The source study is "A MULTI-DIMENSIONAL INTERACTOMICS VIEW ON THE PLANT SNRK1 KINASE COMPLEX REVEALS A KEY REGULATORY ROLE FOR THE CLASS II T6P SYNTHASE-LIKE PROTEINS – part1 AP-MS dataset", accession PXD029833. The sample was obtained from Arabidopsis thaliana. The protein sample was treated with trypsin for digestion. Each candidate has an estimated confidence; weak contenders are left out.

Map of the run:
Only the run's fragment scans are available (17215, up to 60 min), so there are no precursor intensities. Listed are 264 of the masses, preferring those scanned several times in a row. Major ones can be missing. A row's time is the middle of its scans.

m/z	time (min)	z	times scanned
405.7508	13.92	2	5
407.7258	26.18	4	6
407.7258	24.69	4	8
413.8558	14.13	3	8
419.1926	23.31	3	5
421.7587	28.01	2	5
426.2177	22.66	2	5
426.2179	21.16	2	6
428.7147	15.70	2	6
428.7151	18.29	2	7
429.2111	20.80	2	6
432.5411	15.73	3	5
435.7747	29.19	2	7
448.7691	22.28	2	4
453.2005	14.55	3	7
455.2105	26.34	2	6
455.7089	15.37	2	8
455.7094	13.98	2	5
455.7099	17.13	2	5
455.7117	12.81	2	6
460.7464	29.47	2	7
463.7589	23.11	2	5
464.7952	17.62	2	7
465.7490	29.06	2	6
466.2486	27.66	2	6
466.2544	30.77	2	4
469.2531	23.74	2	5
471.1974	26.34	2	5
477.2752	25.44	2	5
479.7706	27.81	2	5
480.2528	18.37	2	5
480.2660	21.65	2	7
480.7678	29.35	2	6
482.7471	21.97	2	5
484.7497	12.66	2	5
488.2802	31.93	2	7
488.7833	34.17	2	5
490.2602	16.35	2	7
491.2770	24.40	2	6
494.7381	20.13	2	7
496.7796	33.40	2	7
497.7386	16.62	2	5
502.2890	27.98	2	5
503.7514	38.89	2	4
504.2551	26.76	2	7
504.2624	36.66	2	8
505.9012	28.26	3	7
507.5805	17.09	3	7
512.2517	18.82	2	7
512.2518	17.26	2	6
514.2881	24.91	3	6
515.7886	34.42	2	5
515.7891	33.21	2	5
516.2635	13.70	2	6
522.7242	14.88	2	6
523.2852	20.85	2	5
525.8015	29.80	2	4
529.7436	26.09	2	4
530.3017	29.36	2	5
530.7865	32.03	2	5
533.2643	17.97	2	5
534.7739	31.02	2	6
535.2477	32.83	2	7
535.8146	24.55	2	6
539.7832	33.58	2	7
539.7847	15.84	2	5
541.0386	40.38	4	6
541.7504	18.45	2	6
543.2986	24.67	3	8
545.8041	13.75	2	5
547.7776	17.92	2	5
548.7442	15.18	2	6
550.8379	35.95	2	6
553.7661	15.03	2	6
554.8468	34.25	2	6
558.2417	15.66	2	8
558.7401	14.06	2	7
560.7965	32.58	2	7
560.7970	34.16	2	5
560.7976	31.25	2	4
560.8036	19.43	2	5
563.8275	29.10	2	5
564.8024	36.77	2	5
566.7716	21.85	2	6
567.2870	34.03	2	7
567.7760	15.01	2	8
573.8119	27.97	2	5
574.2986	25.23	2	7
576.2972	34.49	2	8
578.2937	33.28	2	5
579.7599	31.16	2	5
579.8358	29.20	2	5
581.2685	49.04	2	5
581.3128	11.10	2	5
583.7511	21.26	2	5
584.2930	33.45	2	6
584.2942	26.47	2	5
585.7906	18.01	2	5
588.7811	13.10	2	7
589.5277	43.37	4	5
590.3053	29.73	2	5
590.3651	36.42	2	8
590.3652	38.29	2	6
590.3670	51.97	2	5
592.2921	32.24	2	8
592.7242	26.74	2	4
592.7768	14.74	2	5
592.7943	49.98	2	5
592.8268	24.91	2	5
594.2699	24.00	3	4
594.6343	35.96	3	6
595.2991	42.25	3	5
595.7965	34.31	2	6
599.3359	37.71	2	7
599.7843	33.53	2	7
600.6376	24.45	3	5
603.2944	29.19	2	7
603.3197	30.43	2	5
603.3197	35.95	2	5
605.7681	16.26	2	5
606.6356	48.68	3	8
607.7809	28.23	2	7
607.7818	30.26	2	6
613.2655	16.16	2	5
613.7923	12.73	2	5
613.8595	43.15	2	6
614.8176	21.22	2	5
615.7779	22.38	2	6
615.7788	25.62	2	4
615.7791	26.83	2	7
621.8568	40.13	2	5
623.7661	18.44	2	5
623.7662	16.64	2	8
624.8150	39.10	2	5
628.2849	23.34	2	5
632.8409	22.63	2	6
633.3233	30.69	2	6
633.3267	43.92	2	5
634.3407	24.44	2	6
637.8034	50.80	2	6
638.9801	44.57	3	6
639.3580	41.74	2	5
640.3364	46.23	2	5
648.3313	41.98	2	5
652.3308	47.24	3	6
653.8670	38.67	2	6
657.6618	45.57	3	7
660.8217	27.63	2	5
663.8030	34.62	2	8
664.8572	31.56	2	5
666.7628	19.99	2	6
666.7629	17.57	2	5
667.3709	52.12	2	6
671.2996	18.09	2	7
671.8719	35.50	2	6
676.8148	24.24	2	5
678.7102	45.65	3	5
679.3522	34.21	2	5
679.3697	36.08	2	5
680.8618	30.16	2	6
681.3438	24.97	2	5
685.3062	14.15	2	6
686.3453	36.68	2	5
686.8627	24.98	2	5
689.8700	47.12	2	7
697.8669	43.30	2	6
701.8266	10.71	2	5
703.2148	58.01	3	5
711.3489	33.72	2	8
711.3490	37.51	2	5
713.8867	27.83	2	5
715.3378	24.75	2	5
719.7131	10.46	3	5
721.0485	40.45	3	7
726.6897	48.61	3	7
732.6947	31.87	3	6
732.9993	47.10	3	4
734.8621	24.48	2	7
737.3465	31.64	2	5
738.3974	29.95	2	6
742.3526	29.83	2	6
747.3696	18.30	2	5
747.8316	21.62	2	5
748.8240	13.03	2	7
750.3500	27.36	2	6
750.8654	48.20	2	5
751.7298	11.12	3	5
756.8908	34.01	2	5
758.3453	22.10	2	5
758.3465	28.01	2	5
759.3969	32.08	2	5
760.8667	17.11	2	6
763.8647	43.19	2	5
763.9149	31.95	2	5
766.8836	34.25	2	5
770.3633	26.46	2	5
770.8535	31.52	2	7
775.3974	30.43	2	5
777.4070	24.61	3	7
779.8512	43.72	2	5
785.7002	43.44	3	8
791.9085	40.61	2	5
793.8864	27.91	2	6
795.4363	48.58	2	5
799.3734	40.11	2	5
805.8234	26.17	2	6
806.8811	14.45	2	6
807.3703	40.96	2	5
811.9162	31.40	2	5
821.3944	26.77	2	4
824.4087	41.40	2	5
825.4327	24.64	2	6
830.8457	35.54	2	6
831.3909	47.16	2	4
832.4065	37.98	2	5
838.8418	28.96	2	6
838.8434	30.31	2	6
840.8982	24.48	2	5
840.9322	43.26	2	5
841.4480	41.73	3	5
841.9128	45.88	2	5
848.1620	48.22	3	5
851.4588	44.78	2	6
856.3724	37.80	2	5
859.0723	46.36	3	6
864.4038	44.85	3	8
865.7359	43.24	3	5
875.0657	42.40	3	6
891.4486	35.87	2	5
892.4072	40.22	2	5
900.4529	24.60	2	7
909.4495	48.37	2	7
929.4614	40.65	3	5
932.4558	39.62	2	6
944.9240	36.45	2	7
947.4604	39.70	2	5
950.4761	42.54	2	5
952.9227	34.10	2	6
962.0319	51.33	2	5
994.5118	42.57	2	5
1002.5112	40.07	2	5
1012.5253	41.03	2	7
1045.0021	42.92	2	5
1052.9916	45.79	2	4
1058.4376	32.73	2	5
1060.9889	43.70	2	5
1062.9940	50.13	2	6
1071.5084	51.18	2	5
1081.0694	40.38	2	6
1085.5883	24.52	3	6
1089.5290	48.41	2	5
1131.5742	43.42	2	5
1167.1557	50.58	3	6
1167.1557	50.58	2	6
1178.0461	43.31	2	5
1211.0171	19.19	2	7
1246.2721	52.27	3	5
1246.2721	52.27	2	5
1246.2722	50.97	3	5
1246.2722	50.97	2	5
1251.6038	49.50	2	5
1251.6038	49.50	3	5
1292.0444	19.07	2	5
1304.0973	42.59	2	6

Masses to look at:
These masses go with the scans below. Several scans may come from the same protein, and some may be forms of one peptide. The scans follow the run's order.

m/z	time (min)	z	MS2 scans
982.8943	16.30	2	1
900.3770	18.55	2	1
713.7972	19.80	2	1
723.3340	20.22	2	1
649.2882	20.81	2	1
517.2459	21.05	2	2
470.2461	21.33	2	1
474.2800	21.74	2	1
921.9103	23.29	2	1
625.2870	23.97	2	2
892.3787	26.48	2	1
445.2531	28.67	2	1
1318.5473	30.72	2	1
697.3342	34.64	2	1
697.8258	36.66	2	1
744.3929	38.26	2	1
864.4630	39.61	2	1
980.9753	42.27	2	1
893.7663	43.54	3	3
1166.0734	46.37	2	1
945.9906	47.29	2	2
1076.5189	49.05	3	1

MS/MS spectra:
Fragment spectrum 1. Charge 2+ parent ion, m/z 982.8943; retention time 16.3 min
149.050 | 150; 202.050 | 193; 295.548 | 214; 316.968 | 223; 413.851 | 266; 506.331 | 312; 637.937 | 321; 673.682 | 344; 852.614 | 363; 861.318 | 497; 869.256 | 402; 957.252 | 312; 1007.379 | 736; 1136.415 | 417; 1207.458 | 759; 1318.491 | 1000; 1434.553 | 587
Ranked matches:
#1 ENTGEVQAEGAEDEDDEK [tentative]
Source protein: La protein 1 (LA1, Q93ZV7), if the peptide is right
Peak annotations: y12-NH3 (1318.491), y11 (1207.458), y9 (1007.379), y7-H2O (861.318), y10 (1136.415)

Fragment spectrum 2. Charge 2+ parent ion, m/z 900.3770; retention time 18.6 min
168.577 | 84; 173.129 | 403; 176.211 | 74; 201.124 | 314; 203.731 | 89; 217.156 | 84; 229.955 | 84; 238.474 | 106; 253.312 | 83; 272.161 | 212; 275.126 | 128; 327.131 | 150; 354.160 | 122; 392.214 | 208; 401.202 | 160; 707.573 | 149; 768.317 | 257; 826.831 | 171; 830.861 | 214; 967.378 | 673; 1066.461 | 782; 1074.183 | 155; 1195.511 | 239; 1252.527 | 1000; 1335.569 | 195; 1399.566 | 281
Ranked matches:
#1 SIAEM(+15.99)GEVDEDSESSAK [confident]
Source protein: DUF7798 domain-containing protein (At2g15860, A0A178VMJ6)
Peak annotations: y12 (1252.527), y10 (1066.461), y9 (967.378), a2 (173.129), b2 (201.124), y13 (1399.566), y11 (1195.511), b3 (272.161), y4 (392.214), b4 (401.202)

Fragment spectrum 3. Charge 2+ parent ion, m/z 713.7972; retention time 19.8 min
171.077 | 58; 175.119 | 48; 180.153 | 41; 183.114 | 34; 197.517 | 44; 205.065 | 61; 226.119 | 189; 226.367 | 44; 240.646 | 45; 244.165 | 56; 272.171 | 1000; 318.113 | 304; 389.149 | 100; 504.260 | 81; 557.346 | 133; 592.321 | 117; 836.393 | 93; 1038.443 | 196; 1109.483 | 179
Ranked matches:
#1 (+42.01)-AGM(+15.99)ASDGTQYDPR [confident]
Source protein: Eukaryotic initiation factor 4A-3 (TIF4A-3, Q9CAI7)
Peak annotations: y2 (272.171), b3 (318.113), y9 (1038.443), y10 (1109.483), b4 (389.149), y7 (836.393), int. GM(+15.99) (205.065), b2 (171.077), y1 (175.119)

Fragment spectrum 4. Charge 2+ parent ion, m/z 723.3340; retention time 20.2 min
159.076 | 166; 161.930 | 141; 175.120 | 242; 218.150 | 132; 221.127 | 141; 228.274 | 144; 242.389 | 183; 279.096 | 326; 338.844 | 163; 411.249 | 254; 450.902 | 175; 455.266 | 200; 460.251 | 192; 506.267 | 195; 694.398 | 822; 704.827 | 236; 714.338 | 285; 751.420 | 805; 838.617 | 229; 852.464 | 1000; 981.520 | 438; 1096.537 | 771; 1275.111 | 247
Ranked matches:
#1 ADYDETGPSVVHR [confident]
Source protein: Actin-related protein 7 (ARP7, Q8L4Y5)
Peak annotations: y8 (852.464), y6 (694.398), y7 (751.420), y10 (1096.537), y9 (981.520), int. DY (279.096), p-H2O++ (714.338), y3 (411.249), y1 (175.120), a2 (159.076)

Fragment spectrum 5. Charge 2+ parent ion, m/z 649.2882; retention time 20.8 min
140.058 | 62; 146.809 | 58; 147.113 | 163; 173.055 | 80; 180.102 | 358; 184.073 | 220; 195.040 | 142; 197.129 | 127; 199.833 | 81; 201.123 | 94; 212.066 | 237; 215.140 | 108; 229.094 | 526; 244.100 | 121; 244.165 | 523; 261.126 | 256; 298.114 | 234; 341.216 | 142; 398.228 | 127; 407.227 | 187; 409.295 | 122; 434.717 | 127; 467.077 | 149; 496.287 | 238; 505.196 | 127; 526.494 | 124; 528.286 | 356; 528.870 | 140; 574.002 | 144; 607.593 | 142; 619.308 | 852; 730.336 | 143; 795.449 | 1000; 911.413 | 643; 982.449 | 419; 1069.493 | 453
Ranked matches:
#1 NNSAYEPDYPK [confident]
Source protein: La protein 1 (LA1, Q93ZV7)
Peak annotations: y5 (619.308), y7 (911.413), b2 (229.094), y2 (244.165), y9 (1069.493), y8 (982.449), b2-NH3 (212.066), b3-H2O (298.114), y3 (407.227), y1 (147.113), y6-H2O (730.336), int. YEPD (505.196)

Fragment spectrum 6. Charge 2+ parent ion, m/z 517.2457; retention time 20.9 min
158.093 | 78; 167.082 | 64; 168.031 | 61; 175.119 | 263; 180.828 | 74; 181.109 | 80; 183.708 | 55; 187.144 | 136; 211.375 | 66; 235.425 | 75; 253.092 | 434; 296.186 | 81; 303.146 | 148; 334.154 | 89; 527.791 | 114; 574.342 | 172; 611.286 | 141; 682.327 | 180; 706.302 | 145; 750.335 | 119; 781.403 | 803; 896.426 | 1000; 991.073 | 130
Ranked matches:
#1 HDGIHDSPR [confident]
Source protein: Alkaline/neutral invertase CINV1 (CINV1, Q9LQF2)
Peak annotations: y8 (896.426), y7 (781.403), b2 (253.092), y1 (175.119), y5 (611.286), y1-NH3 (158.093)

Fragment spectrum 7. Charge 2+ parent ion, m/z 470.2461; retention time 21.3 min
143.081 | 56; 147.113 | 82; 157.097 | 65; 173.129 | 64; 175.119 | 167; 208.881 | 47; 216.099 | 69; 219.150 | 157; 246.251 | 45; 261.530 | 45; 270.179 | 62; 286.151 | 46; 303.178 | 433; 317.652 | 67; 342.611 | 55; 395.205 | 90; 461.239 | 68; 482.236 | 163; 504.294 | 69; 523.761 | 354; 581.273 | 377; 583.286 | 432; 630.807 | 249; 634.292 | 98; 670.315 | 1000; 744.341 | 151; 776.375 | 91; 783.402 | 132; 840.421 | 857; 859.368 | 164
Ranked matches:
#1 VGLSTSGYR [confident]
Source protein: a variant or close relative of Protein TONNEAU 1a (TON1A, Q9FQ25)
Peak annotations: y6 (670.315), y8 (840.421), y5 (583.286), y1 (175.119), y4 (482.236), y7 (783.402), y3 (395.205), p-H2O++ (461.239), b2 (157.097), b3 (270.179)

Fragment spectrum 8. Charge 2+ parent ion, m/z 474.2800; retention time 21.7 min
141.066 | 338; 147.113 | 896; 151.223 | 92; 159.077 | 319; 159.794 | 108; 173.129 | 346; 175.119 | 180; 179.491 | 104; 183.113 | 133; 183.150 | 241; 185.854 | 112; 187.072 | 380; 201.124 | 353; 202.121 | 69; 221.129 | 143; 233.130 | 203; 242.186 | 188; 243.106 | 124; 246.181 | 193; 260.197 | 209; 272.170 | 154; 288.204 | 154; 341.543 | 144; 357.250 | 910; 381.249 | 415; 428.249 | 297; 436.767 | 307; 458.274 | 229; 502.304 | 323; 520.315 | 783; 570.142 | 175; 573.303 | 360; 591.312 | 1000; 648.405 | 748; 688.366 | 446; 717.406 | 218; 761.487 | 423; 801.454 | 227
Ranked matches:
#1 GEIKYPIK [confident]
Source protein: T-complex protein 1 subunit alpha (CCT1, P28769)
Peak annotations: b5 (591.312), y3 (357.250), y1 (147.113), y4 (520.315), y5 (648.405), b6 (688.366), y6 (761.487), y6++ (381.249), b2 (187.072), b5-H2O (573.303), y4-H2O (502.304), a2 (159.077), y7-H2O++ (436.767), b4 (428.249), b7 (801.454), y2 (260.197), y2-H2O (242.186)

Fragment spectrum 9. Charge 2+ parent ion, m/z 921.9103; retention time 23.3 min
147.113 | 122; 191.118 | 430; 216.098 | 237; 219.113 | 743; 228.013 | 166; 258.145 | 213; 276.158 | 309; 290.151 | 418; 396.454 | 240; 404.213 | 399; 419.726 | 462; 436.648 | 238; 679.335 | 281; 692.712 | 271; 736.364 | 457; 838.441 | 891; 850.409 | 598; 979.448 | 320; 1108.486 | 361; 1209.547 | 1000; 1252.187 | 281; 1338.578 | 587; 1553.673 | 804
Ranked matches:
#1 FAASQETEENGFQQEK [confident]
Source protein: Vacuolar protein sorting-associated protein 53 A (VPS53, Q0WQF4)
Peak annotations: y10 (1209.547), y13 (1553.673), b2 (219.113), y7 (850.409), y11 (1338.578), y6 (736.364), a2 (191.118), b3 (290.151), y3 (404.213), y9 (1108.486), y8 (979.448), y2 (276.158), y5 (679.335), int. SQ (216.098), y2-H2O (258.145), y1 (147.113)

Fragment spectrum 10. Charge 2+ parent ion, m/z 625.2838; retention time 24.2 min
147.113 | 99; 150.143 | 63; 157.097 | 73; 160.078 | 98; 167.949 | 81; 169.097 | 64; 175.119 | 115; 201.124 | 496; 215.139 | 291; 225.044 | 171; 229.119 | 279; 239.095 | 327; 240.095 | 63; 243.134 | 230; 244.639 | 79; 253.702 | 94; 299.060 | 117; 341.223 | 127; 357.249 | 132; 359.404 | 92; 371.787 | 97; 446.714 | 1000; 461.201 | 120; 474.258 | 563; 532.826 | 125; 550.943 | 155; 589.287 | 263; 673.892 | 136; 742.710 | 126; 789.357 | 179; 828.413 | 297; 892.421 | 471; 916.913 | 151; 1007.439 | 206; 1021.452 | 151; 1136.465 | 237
Ranked matches:
#1 IEW(+31.99)AEDPTEK [fairly confident]
Source protein: DUF7798 domain-containing protein (At2g15860, A0A178VMJ6)
Peak annotations: y4 (474.258), a2 (215.139), y5 (589.287), y9 (1136.465), b2 (243.134), y8 (1007.439), y7 (789.357), b3 (461.201), y1 (147.113)

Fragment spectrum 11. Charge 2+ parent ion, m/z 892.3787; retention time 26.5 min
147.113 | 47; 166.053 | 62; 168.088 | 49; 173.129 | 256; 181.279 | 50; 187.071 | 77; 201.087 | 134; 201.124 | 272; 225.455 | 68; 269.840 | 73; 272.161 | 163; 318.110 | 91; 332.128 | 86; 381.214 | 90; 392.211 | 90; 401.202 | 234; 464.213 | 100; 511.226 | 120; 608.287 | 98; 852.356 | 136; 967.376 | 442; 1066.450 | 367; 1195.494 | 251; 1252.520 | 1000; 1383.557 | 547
Compared with scan 2, the neutral mass is about 16.00 Da lighter. The peaks in common include that scan's b2, b3, b4, y4, y9, y10, y11 and y12. Moved by the same mass: scan 2's y13 to 1383.557.
Ranked matches:
#1 SIAEMGEVDEDSESSAK [confident]
Source protein: DUF7798 domain-containing protein (At2g15860, A0A178VMJ6)
Peak annotations: y12 (1252.520), y13 (1383.557), y9 (967.376), y10 (1066.450), b2 (201.124), a2 (173.129), y11 (1195.494), b4 (401.202), b3 (272.161), y8 (852.356), int. AE (201.087), y6 (608.287), int. EMG (318.110), y4 (392.211), int. AEM (332.128), int. GE (187.071), y1 (147.113)

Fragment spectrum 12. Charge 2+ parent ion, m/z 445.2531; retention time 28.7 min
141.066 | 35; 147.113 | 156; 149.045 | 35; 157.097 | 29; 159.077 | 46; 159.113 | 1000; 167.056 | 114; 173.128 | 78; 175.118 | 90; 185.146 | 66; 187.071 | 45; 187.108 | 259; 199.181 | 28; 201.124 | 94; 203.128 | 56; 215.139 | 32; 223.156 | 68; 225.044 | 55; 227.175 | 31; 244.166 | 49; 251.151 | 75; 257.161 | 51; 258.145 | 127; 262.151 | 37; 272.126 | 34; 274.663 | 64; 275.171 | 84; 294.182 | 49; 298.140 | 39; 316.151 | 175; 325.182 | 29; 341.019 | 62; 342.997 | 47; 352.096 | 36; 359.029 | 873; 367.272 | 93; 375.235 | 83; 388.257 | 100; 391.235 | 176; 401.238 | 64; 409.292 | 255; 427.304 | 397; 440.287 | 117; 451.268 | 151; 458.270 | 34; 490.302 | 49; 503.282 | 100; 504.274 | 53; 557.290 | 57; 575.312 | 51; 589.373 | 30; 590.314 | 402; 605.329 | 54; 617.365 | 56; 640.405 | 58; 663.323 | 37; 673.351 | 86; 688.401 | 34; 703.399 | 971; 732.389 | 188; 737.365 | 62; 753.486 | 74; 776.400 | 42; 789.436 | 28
Ranked matches:
#1 SVLSDLQK [confident]
Source protein: DUF7798 domain-containing protein (At2g15860, A0A178VMJ6)
Peak annotations: a2 (159.113), y6 (703.399), y5 (590.314), b2 (187.108), int. LSD (316.151), y1 (147.113), y2-NH3 (258.145), y4 (503.282), y3 (388.257), y2 (275.171), y2-H2O (257.161), int. LSD-H2O (298.140)

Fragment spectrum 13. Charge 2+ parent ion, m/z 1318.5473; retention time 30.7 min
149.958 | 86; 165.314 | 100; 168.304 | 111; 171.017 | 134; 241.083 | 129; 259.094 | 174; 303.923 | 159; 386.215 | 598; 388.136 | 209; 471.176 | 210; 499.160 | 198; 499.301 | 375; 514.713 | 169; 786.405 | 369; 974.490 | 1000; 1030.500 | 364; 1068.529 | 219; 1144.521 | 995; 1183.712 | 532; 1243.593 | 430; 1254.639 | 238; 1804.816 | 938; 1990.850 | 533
Ranked matches:
#1 EEEEEGEGGGGGEFVNEDTGEIGGPR [fairly confident]
Source protein: Succinate dehydrogenase assembly factor 4, mitochondrial (Q9FJX4)
Peak annotations: y11 (1144.521), y19 (1804.816), y4 (386.215), y21 (1990.850), y12 (1243.593), y5 (499.301), y8 (786.405), y10 (1030.500), b3 (388.136), b4-H2O (499.160), b2 (259.094), b2-H2O (241.083)

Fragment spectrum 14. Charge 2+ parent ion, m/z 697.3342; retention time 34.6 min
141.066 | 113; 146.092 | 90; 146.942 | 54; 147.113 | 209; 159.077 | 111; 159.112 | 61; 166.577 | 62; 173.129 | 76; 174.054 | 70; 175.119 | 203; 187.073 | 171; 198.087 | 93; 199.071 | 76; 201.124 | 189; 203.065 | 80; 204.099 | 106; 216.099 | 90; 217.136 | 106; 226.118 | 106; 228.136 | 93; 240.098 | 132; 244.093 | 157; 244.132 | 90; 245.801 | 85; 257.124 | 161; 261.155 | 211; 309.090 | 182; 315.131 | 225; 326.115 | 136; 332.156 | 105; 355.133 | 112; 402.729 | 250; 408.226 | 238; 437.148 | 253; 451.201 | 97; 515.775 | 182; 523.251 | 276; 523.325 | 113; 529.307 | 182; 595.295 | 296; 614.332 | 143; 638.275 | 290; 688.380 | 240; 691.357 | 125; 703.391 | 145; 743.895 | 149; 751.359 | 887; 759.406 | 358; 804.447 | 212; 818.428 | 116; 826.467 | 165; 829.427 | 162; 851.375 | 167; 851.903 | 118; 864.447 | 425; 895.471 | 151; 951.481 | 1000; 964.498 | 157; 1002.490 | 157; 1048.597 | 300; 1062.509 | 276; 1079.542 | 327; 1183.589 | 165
Ranked matches:
#1 ADQQSILDDFNK [confident]
Source protein: Vacuolar protein sorting-associated protein 53 A (VPS53, Q0WQF4)
Peak annotations: y8 (951.481), y6 (751.359), y7 (864.447), y9 (1079.542), y10-H2O++ (595.295), y5 (638.275), y9-NH3 (1062.509), y4 (523.251), y3 (408.226), b3 (315.131), y2 (261.155), y1 (147.113), int. SI (201.124), b2 (187.073), int. QQ (257.124), int. DQ (244.093), a2 (159.077), int. QS-H2O (198.087), int. QS (216.099), y2-NH3 (244.132), int. SI-CO (173.129)

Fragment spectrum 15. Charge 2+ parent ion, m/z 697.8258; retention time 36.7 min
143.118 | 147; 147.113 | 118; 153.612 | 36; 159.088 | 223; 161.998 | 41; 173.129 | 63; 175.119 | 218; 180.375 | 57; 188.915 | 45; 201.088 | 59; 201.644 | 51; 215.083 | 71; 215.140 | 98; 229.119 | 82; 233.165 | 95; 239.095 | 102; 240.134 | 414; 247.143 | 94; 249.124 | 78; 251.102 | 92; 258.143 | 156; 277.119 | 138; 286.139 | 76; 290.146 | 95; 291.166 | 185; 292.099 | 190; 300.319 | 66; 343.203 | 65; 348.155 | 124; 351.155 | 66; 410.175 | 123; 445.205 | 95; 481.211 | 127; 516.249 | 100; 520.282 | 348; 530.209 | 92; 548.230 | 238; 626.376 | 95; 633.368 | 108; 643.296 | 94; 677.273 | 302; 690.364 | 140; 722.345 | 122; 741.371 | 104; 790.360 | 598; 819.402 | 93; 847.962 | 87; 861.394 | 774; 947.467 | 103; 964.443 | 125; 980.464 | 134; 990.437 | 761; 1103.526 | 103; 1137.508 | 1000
Ranked matches:
#1 ASVFEAIEEEDR [confident]
Source protein: Protein TONNEAU 1a (TON1A, Q9FQ25) (or a close relative)
Peak annotations: y9 (1137.508), y7 (861.394), y8 (990.437), y6 (790.360), b3-H2O (240.134), y5 (677.273), y4 (548.230), y1 (175.119), b3 (258.143), int. FE (277.119), int. FEA (348.155), b5-H2O (516.249), y2 (290.146), int. VF (247.143), int. FE-CO (249.124), int. EA (201.088)

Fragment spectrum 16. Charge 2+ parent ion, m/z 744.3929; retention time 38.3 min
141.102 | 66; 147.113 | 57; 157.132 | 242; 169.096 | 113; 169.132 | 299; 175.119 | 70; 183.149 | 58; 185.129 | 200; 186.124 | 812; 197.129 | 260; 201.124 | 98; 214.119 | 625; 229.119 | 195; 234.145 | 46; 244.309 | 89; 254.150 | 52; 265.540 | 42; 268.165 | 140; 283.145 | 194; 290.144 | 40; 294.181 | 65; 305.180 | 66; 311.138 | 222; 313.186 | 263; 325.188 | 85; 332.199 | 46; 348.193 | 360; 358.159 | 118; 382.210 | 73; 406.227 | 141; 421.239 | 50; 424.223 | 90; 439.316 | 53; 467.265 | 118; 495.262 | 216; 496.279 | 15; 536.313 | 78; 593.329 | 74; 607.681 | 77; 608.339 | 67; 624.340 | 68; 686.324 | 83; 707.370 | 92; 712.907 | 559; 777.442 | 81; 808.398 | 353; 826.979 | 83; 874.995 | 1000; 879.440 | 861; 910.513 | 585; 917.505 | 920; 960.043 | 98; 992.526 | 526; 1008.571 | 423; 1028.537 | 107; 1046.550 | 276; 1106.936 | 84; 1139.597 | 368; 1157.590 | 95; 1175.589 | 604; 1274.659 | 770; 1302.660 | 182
Ranked matches:
#1 NVVEEPLNGIEFK [confident]
Source protein: Peroxisomal and mitochondrial division factor 2 (PMD2, Q9SHJ6)
Peak annotations: y8 (917.505), a2 (186.124), y11 (1274.659), b2 (214.119), y10 (1175.589), y9 (1046.550), b3 (313.186), int. VEE (358.159), y9-H2O (1028.537), y10-H2O (1157.590), y6 (707.370), b4-H2O (424.223), int. PLN (325.188), y5 (593.329), int. PLNG (382.210), y2 (294.181), y1 (147.113)

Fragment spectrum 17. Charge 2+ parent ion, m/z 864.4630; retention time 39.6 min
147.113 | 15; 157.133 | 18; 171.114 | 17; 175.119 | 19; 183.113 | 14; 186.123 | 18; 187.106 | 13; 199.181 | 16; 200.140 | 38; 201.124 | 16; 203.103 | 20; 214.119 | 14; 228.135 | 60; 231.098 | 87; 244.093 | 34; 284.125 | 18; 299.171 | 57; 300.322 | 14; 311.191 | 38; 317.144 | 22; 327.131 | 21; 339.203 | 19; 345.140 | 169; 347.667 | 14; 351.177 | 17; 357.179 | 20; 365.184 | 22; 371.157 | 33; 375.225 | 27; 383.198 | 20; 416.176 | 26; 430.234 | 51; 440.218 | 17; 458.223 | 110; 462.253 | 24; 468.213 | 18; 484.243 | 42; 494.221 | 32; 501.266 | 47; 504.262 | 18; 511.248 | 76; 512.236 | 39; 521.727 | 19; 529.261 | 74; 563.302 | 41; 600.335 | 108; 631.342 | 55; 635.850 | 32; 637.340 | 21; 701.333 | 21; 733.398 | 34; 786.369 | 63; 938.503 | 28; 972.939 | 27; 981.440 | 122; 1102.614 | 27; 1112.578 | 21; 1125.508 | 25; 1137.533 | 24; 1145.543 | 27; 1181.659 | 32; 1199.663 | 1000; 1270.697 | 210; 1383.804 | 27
Ranked matches:
#1 TENLAPAGLGAGLTSLDK [confident]
Source protein: Clustered mitochondria protein (FMT, F4J5S1)
Peak annotations: y13 (1199.663), y14 (1270.697), b3 (345.140), b4 (458.223), y13++ (600.335), b2 (231.098), b5-H2O (511.248), b5 (529.261), int. NL (228.135), int. NLA (299.171), a5 (501.266), y5 (563.302), b5-NH3 (512.236), int. NL-CO (200.140), int. EN (244.093), y7 (733.398), y13-H2O (1181.659), y14++ (635.850), y3 (375.225), y12 (1102.614), y15 (1383.804), y4 (462.253), a3 (317.144), b3-H2O (327.131), a2 (203.103), int. ENL (357.179), int. PAGL (339.203), int. GL (171.114), b4-H2O (440.218), int. SL (201.124), y1 (147.113), int. SL-H2O (183.113)

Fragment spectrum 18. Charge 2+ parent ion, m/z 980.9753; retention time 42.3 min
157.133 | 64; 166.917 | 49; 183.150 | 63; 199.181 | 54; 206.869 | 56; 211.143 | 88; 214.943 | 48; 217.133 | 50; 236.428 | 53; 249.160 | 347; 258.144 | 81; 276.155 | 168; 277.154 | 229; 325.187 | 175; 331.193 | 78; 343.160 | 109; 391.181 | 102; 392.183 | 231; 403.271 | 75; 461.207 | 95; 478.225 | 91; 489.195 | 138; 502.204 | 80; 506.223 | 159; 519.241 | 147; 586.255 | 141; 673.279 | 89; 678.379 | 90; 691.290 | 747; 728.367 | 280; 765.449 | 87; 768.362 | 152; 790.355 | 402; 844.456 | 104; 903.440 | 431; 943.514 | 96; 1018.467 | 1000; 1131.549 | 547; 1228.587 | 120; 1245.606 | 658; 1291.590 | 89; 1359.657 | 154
Ranked matches:
#1 YLDNPLNIDLVGDQDEK [confident]
Source protein: DEAD-box ATP-dependent RNA helicase 3, chloroplastic (RH3, Q8L7S8)
Peak annotations: y9 (1018.467), y6 (691.290), y11 (1245.606), y10 (1131.549), y8 (903.440), y7 (790.355), a2 (249.160), y13++ (728.367), b3 (392.183), b2 (277.154), int. NPL (325.187), y2 (276.155), b4 (506.223), y4 (519.241), b5-NH3 (586.255), b4-NH3 (489.195), int. LDN (343.160), y3 (391.181), y6-H2O (673.279), int. PL (211.143), y2-H2O (258.144), int. PL-CO (183.150)

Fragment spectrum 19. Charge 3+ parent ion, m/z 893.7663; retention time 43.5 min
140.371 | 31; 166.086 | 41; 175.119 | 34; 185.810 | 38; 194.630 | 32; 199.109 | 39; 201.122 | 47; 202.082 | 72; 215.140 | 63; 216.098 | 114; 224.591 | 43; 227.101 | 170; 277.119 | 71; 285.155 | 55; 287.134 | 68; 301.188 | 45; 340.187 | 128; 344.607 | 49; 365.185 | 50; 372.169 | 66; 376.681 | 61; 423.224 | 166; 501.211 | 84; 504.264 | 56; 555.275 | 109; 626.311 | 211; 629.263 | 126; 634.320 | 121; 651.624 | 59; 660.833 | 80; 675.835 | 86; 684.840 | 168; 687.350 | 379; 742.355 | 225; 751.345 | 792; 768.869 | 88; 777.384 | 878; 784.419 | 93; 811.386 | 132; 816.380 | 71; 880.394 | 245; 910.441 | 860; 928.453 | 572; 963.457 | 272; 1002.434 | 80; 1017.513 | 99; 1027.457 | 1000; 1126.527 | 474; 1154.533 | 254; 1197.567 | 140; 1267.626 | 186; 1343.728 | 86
Ranked matches:
#1 AYHEQLSVPEITNAVFEPASMM(+15.99)AK [fairly confident]
#2 AYHEQLSVPEITNAVFEPASM(+15.99)MAK [doubtful]
Source protein: Tubulin alpha-5 chain (TUBA5, B9DHQ0)
Peak annotations for the leading candidate: y9 (1027.457), b14++ (777.384), b8-H2O (910.441), y7 (751.345), b8 (928.453), y10 (1126.527), y7-CH4SO (687.350), y9-CH4SO (963.457), b10 (1154.533), y8 (880.394), b6 (742.355), int. PEITNA (626.311), b11 (1267.626), int. PE (227.101), b12++ (684.840), y11 (1197.567), b7-H2O (811.386), int. PEI (340.187), b5 (629.263), b11++ (634.320), int. TN (216.098), int. PEITN (555.275), y19-NH3++ (1017.513), b14-NH3++ (768.869), b12-H2O++ (675.835), b4 (501.211), int. FE (277.119), int. TNA (287.134), b3 (372.169), int. IT (215.140), int. NAV (285.155), y3 (365.185), y2-NH3 (201.122), y3-CH4SO (301.188), int. PE-CO (199.109)

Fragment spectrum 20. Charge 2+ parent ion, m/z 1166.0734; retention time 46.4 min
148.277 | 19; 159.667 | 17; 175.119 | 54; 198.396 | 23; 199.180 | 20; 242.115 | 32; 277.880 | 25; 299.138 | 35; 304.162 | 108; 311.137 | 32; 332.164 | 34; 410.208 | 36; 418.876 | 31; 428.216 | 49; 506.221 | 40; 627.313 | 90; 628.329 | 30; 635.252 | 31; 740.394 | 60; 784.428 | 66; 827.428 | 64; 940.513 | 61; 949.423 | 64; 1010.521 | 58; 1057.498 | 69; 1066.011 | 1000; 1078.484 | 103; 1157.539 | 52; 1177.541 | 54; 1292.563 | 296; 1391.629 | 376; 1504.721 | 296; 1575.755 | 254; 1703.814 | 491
Ranked matches:
#1 LSPGSSVGAAIVDVENSLESDER [confident]
Source protein: 5'-3' exoribonuclease 3 (XRN3, Q9FQ03)
Peak annotations: y21++ (1066.011), y16 (1703.814), y12 (1391.629), y11 (1292.563), y13 (1504.721), y14 (1575.755), y2 (304.162), y21-NH3++ (1057.498), y8 (949.423), b10 (827.428), b11 (940.513), y1 (175.119), y10 (1177.541), int. PGSSV (428.216), y4 (506.221), int. SPG (242.115), b7 (628.329)

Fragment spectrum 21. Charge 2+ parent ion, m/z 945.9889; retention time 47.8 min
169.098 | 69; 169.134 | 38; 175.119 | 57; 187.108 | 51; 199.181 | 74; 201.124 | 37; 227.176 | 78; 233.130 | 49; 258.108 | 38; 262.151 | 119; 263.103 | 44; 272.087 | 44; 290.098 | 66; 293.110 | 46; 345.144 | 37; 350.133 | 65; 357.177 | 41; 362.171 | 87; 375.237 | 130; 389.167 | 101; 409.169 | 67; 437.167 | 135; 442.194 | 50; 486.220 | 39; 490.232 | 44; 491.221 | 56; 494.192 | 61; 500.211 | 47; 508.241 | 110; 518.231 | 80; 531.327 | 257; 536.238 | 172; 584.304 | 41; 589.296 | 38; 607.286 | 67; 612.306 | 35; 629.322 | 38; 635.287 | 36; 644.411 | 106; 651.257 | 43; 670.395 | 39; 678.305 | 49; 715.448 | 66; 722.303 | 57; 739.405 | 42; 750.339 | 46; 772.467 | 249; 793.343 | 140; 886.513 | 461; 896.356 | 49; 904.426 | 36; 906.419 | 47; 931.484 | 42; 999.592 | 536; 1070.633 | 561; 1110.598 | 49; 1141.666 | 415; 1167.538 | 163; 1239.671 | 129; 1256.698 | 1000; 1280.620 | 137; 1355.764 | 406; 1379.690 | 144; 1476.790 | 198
Ranked matches:
#1 VSSDFVDAALNGAIGVISR [fairly confident]
Source protein: Clustered mitochondria protein (FMT, F4J5S1)
Peak annotations: y13 (1256.698), y11 (1070.633), y10 (999.592), y9 (886.513), y12 (1141.666), y14 (1355.764), y5 (531.327), y8 (772.467), b5 (536.238), int. SSDF (437.167), y3 (375.237), y13-NH3 (1239.671), y2 (262.151), a5 (508.241), y6 (644.411), b4 (389.167), int. DFV (362.171), b5-H2O (518.231), b2-H2O (169.098), y7 (715.448), int. SSD (290.098), int. SDF (350.133), y1 (175.119), b2 (187.108), b7 (750.339), int. DF (263.103), int. SSD-H2O (272.087), int. VDAA (357.177), int. DAA (258.108), int. IS (201.124)

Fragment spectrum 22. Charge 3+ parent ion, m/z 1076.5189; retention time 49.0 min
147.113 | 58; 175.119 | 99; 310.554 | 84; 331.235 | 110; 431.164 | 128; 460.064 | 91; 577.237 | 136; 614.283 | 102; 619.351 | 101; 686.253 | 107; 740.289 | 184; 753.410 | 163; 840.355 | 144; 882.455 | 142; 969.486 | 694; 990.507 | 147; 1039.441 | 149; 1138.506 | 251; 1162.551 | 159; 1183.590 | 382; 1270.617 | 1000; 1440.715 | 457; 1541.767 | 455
Ranked matches:
#1 AETM(+15.99)AGYVEAVSNSFITGISDVSETYSAAIK [fairly confident]
Source protein: DUF7798 domain-containing protein (At2g15860, A0A178VMJ6)
Peak annotations: y12 (1270.617), y9 (969.486), y14 (1440.715), y15 (1541.767), y11 (1183.590), b11 (1138.506), b7 (740.289), y7 (753.410), b10 (1039.441), y8 (882.455), b6 (577.237), b4-H2O (431.164), y3 (331.235), y1 (147.113)

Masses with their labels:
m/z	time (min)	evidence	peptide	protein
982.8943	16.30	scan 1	ENTGEVQAEGAEDEDDEK (uncertain)	LA1, if the peptide is right
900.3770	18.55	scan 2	SIAEM(+15.99)GEVDEDSESSAK	DUF7798 domain-containing protein (A0A178VMJ6)
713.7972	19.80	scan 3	(+42.01)-AGM(+15.99)ASDGTQYDPR	TIF4A-3
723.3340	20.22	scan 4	ADYDETGPSVVHR	ARP7
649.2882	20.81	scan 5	NNSAYEPDYPK	LA1
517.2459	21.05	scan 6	HDGIHDSPR	CINV1
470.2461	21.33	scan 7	VGLSTSGYR	a variant or close relative of TON1A
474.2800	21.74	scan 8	GEIKYPIK	CCT1
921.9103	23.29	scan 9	FAASQETEENGFQQEK	VPS53
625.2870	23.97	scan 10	IEW(+31.99)AEDPTEK	DUF7798 domain-containing protein (A0A178VMJ6)
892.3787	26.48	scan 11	SIAEMGEVDEDSESSAK	DUF7798 domain-containing protein (A0A178VMJ6)
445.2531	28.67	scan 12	SVLSDLQK	DUF7798 domain-containing protein (A0A178VMJ6)
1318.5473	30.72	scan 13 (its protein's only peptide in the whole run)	EEEEEGEGGGGGEFVNEDTGEIGGPR	Succinate dehydrogenase assembly factor 4, mitochondrial (Q9FJX4) (rests on one peptide)
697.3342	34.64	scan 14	ADQQSILDDFNK	VPS53
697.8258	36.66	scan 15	ASVFEAIEEEDR	TON1A (or a close relative)
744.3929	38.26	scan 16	NVVEEPLNGIEFK	PMD2
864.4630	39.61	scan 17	TENLAPAGLGAGLTSLDK	FMT
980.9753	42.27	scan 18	YLDNPLNIDLVGDQDEK	RH3
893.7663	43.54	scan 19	AYHEQLSVPEITNAVFEPASMM(+15.99)AK (site uncertain)	TUBA5
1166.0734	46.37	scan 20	LSPGSSVGAAIVDVENSLESDER	XRN3
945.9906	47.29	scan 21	VSSDFVDAALNGAIGVISR	FMT
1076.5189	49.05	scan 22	AETM(+15.99)AGYVEAVSNSFITGISDVSETYSAAIK	DUF7798 domain-containing protein (A0A178VMJ6)

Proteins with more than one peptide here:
- Scans 2, 10, 11, 12 and 22: 4 peptides of DUF7798 domain-containing protein (At2g15860, A0A178VMJ6). These scans cover residues 53-60, 79-95, 407-416 and 424-454 of its 512 residues.
- Scans 7 and 15: 2 peptides of Protein TONNEAU 1a (TON1A, Q9FQ25) or of its close relatives.
- Scans 9 and 14: 2 peptides of Vacuolar protein sorting-associated protein 53 A (VPS53, Q0WQF4). These scans cover residues 358-373 and 733-744 of its 828 residues.
- Scans 17 and 21: 2 peptides of Clustered mitochondria protein (FMT, F4J5S1). These scans cover residues 440-458 and 1383-1400 of its 1407 residues.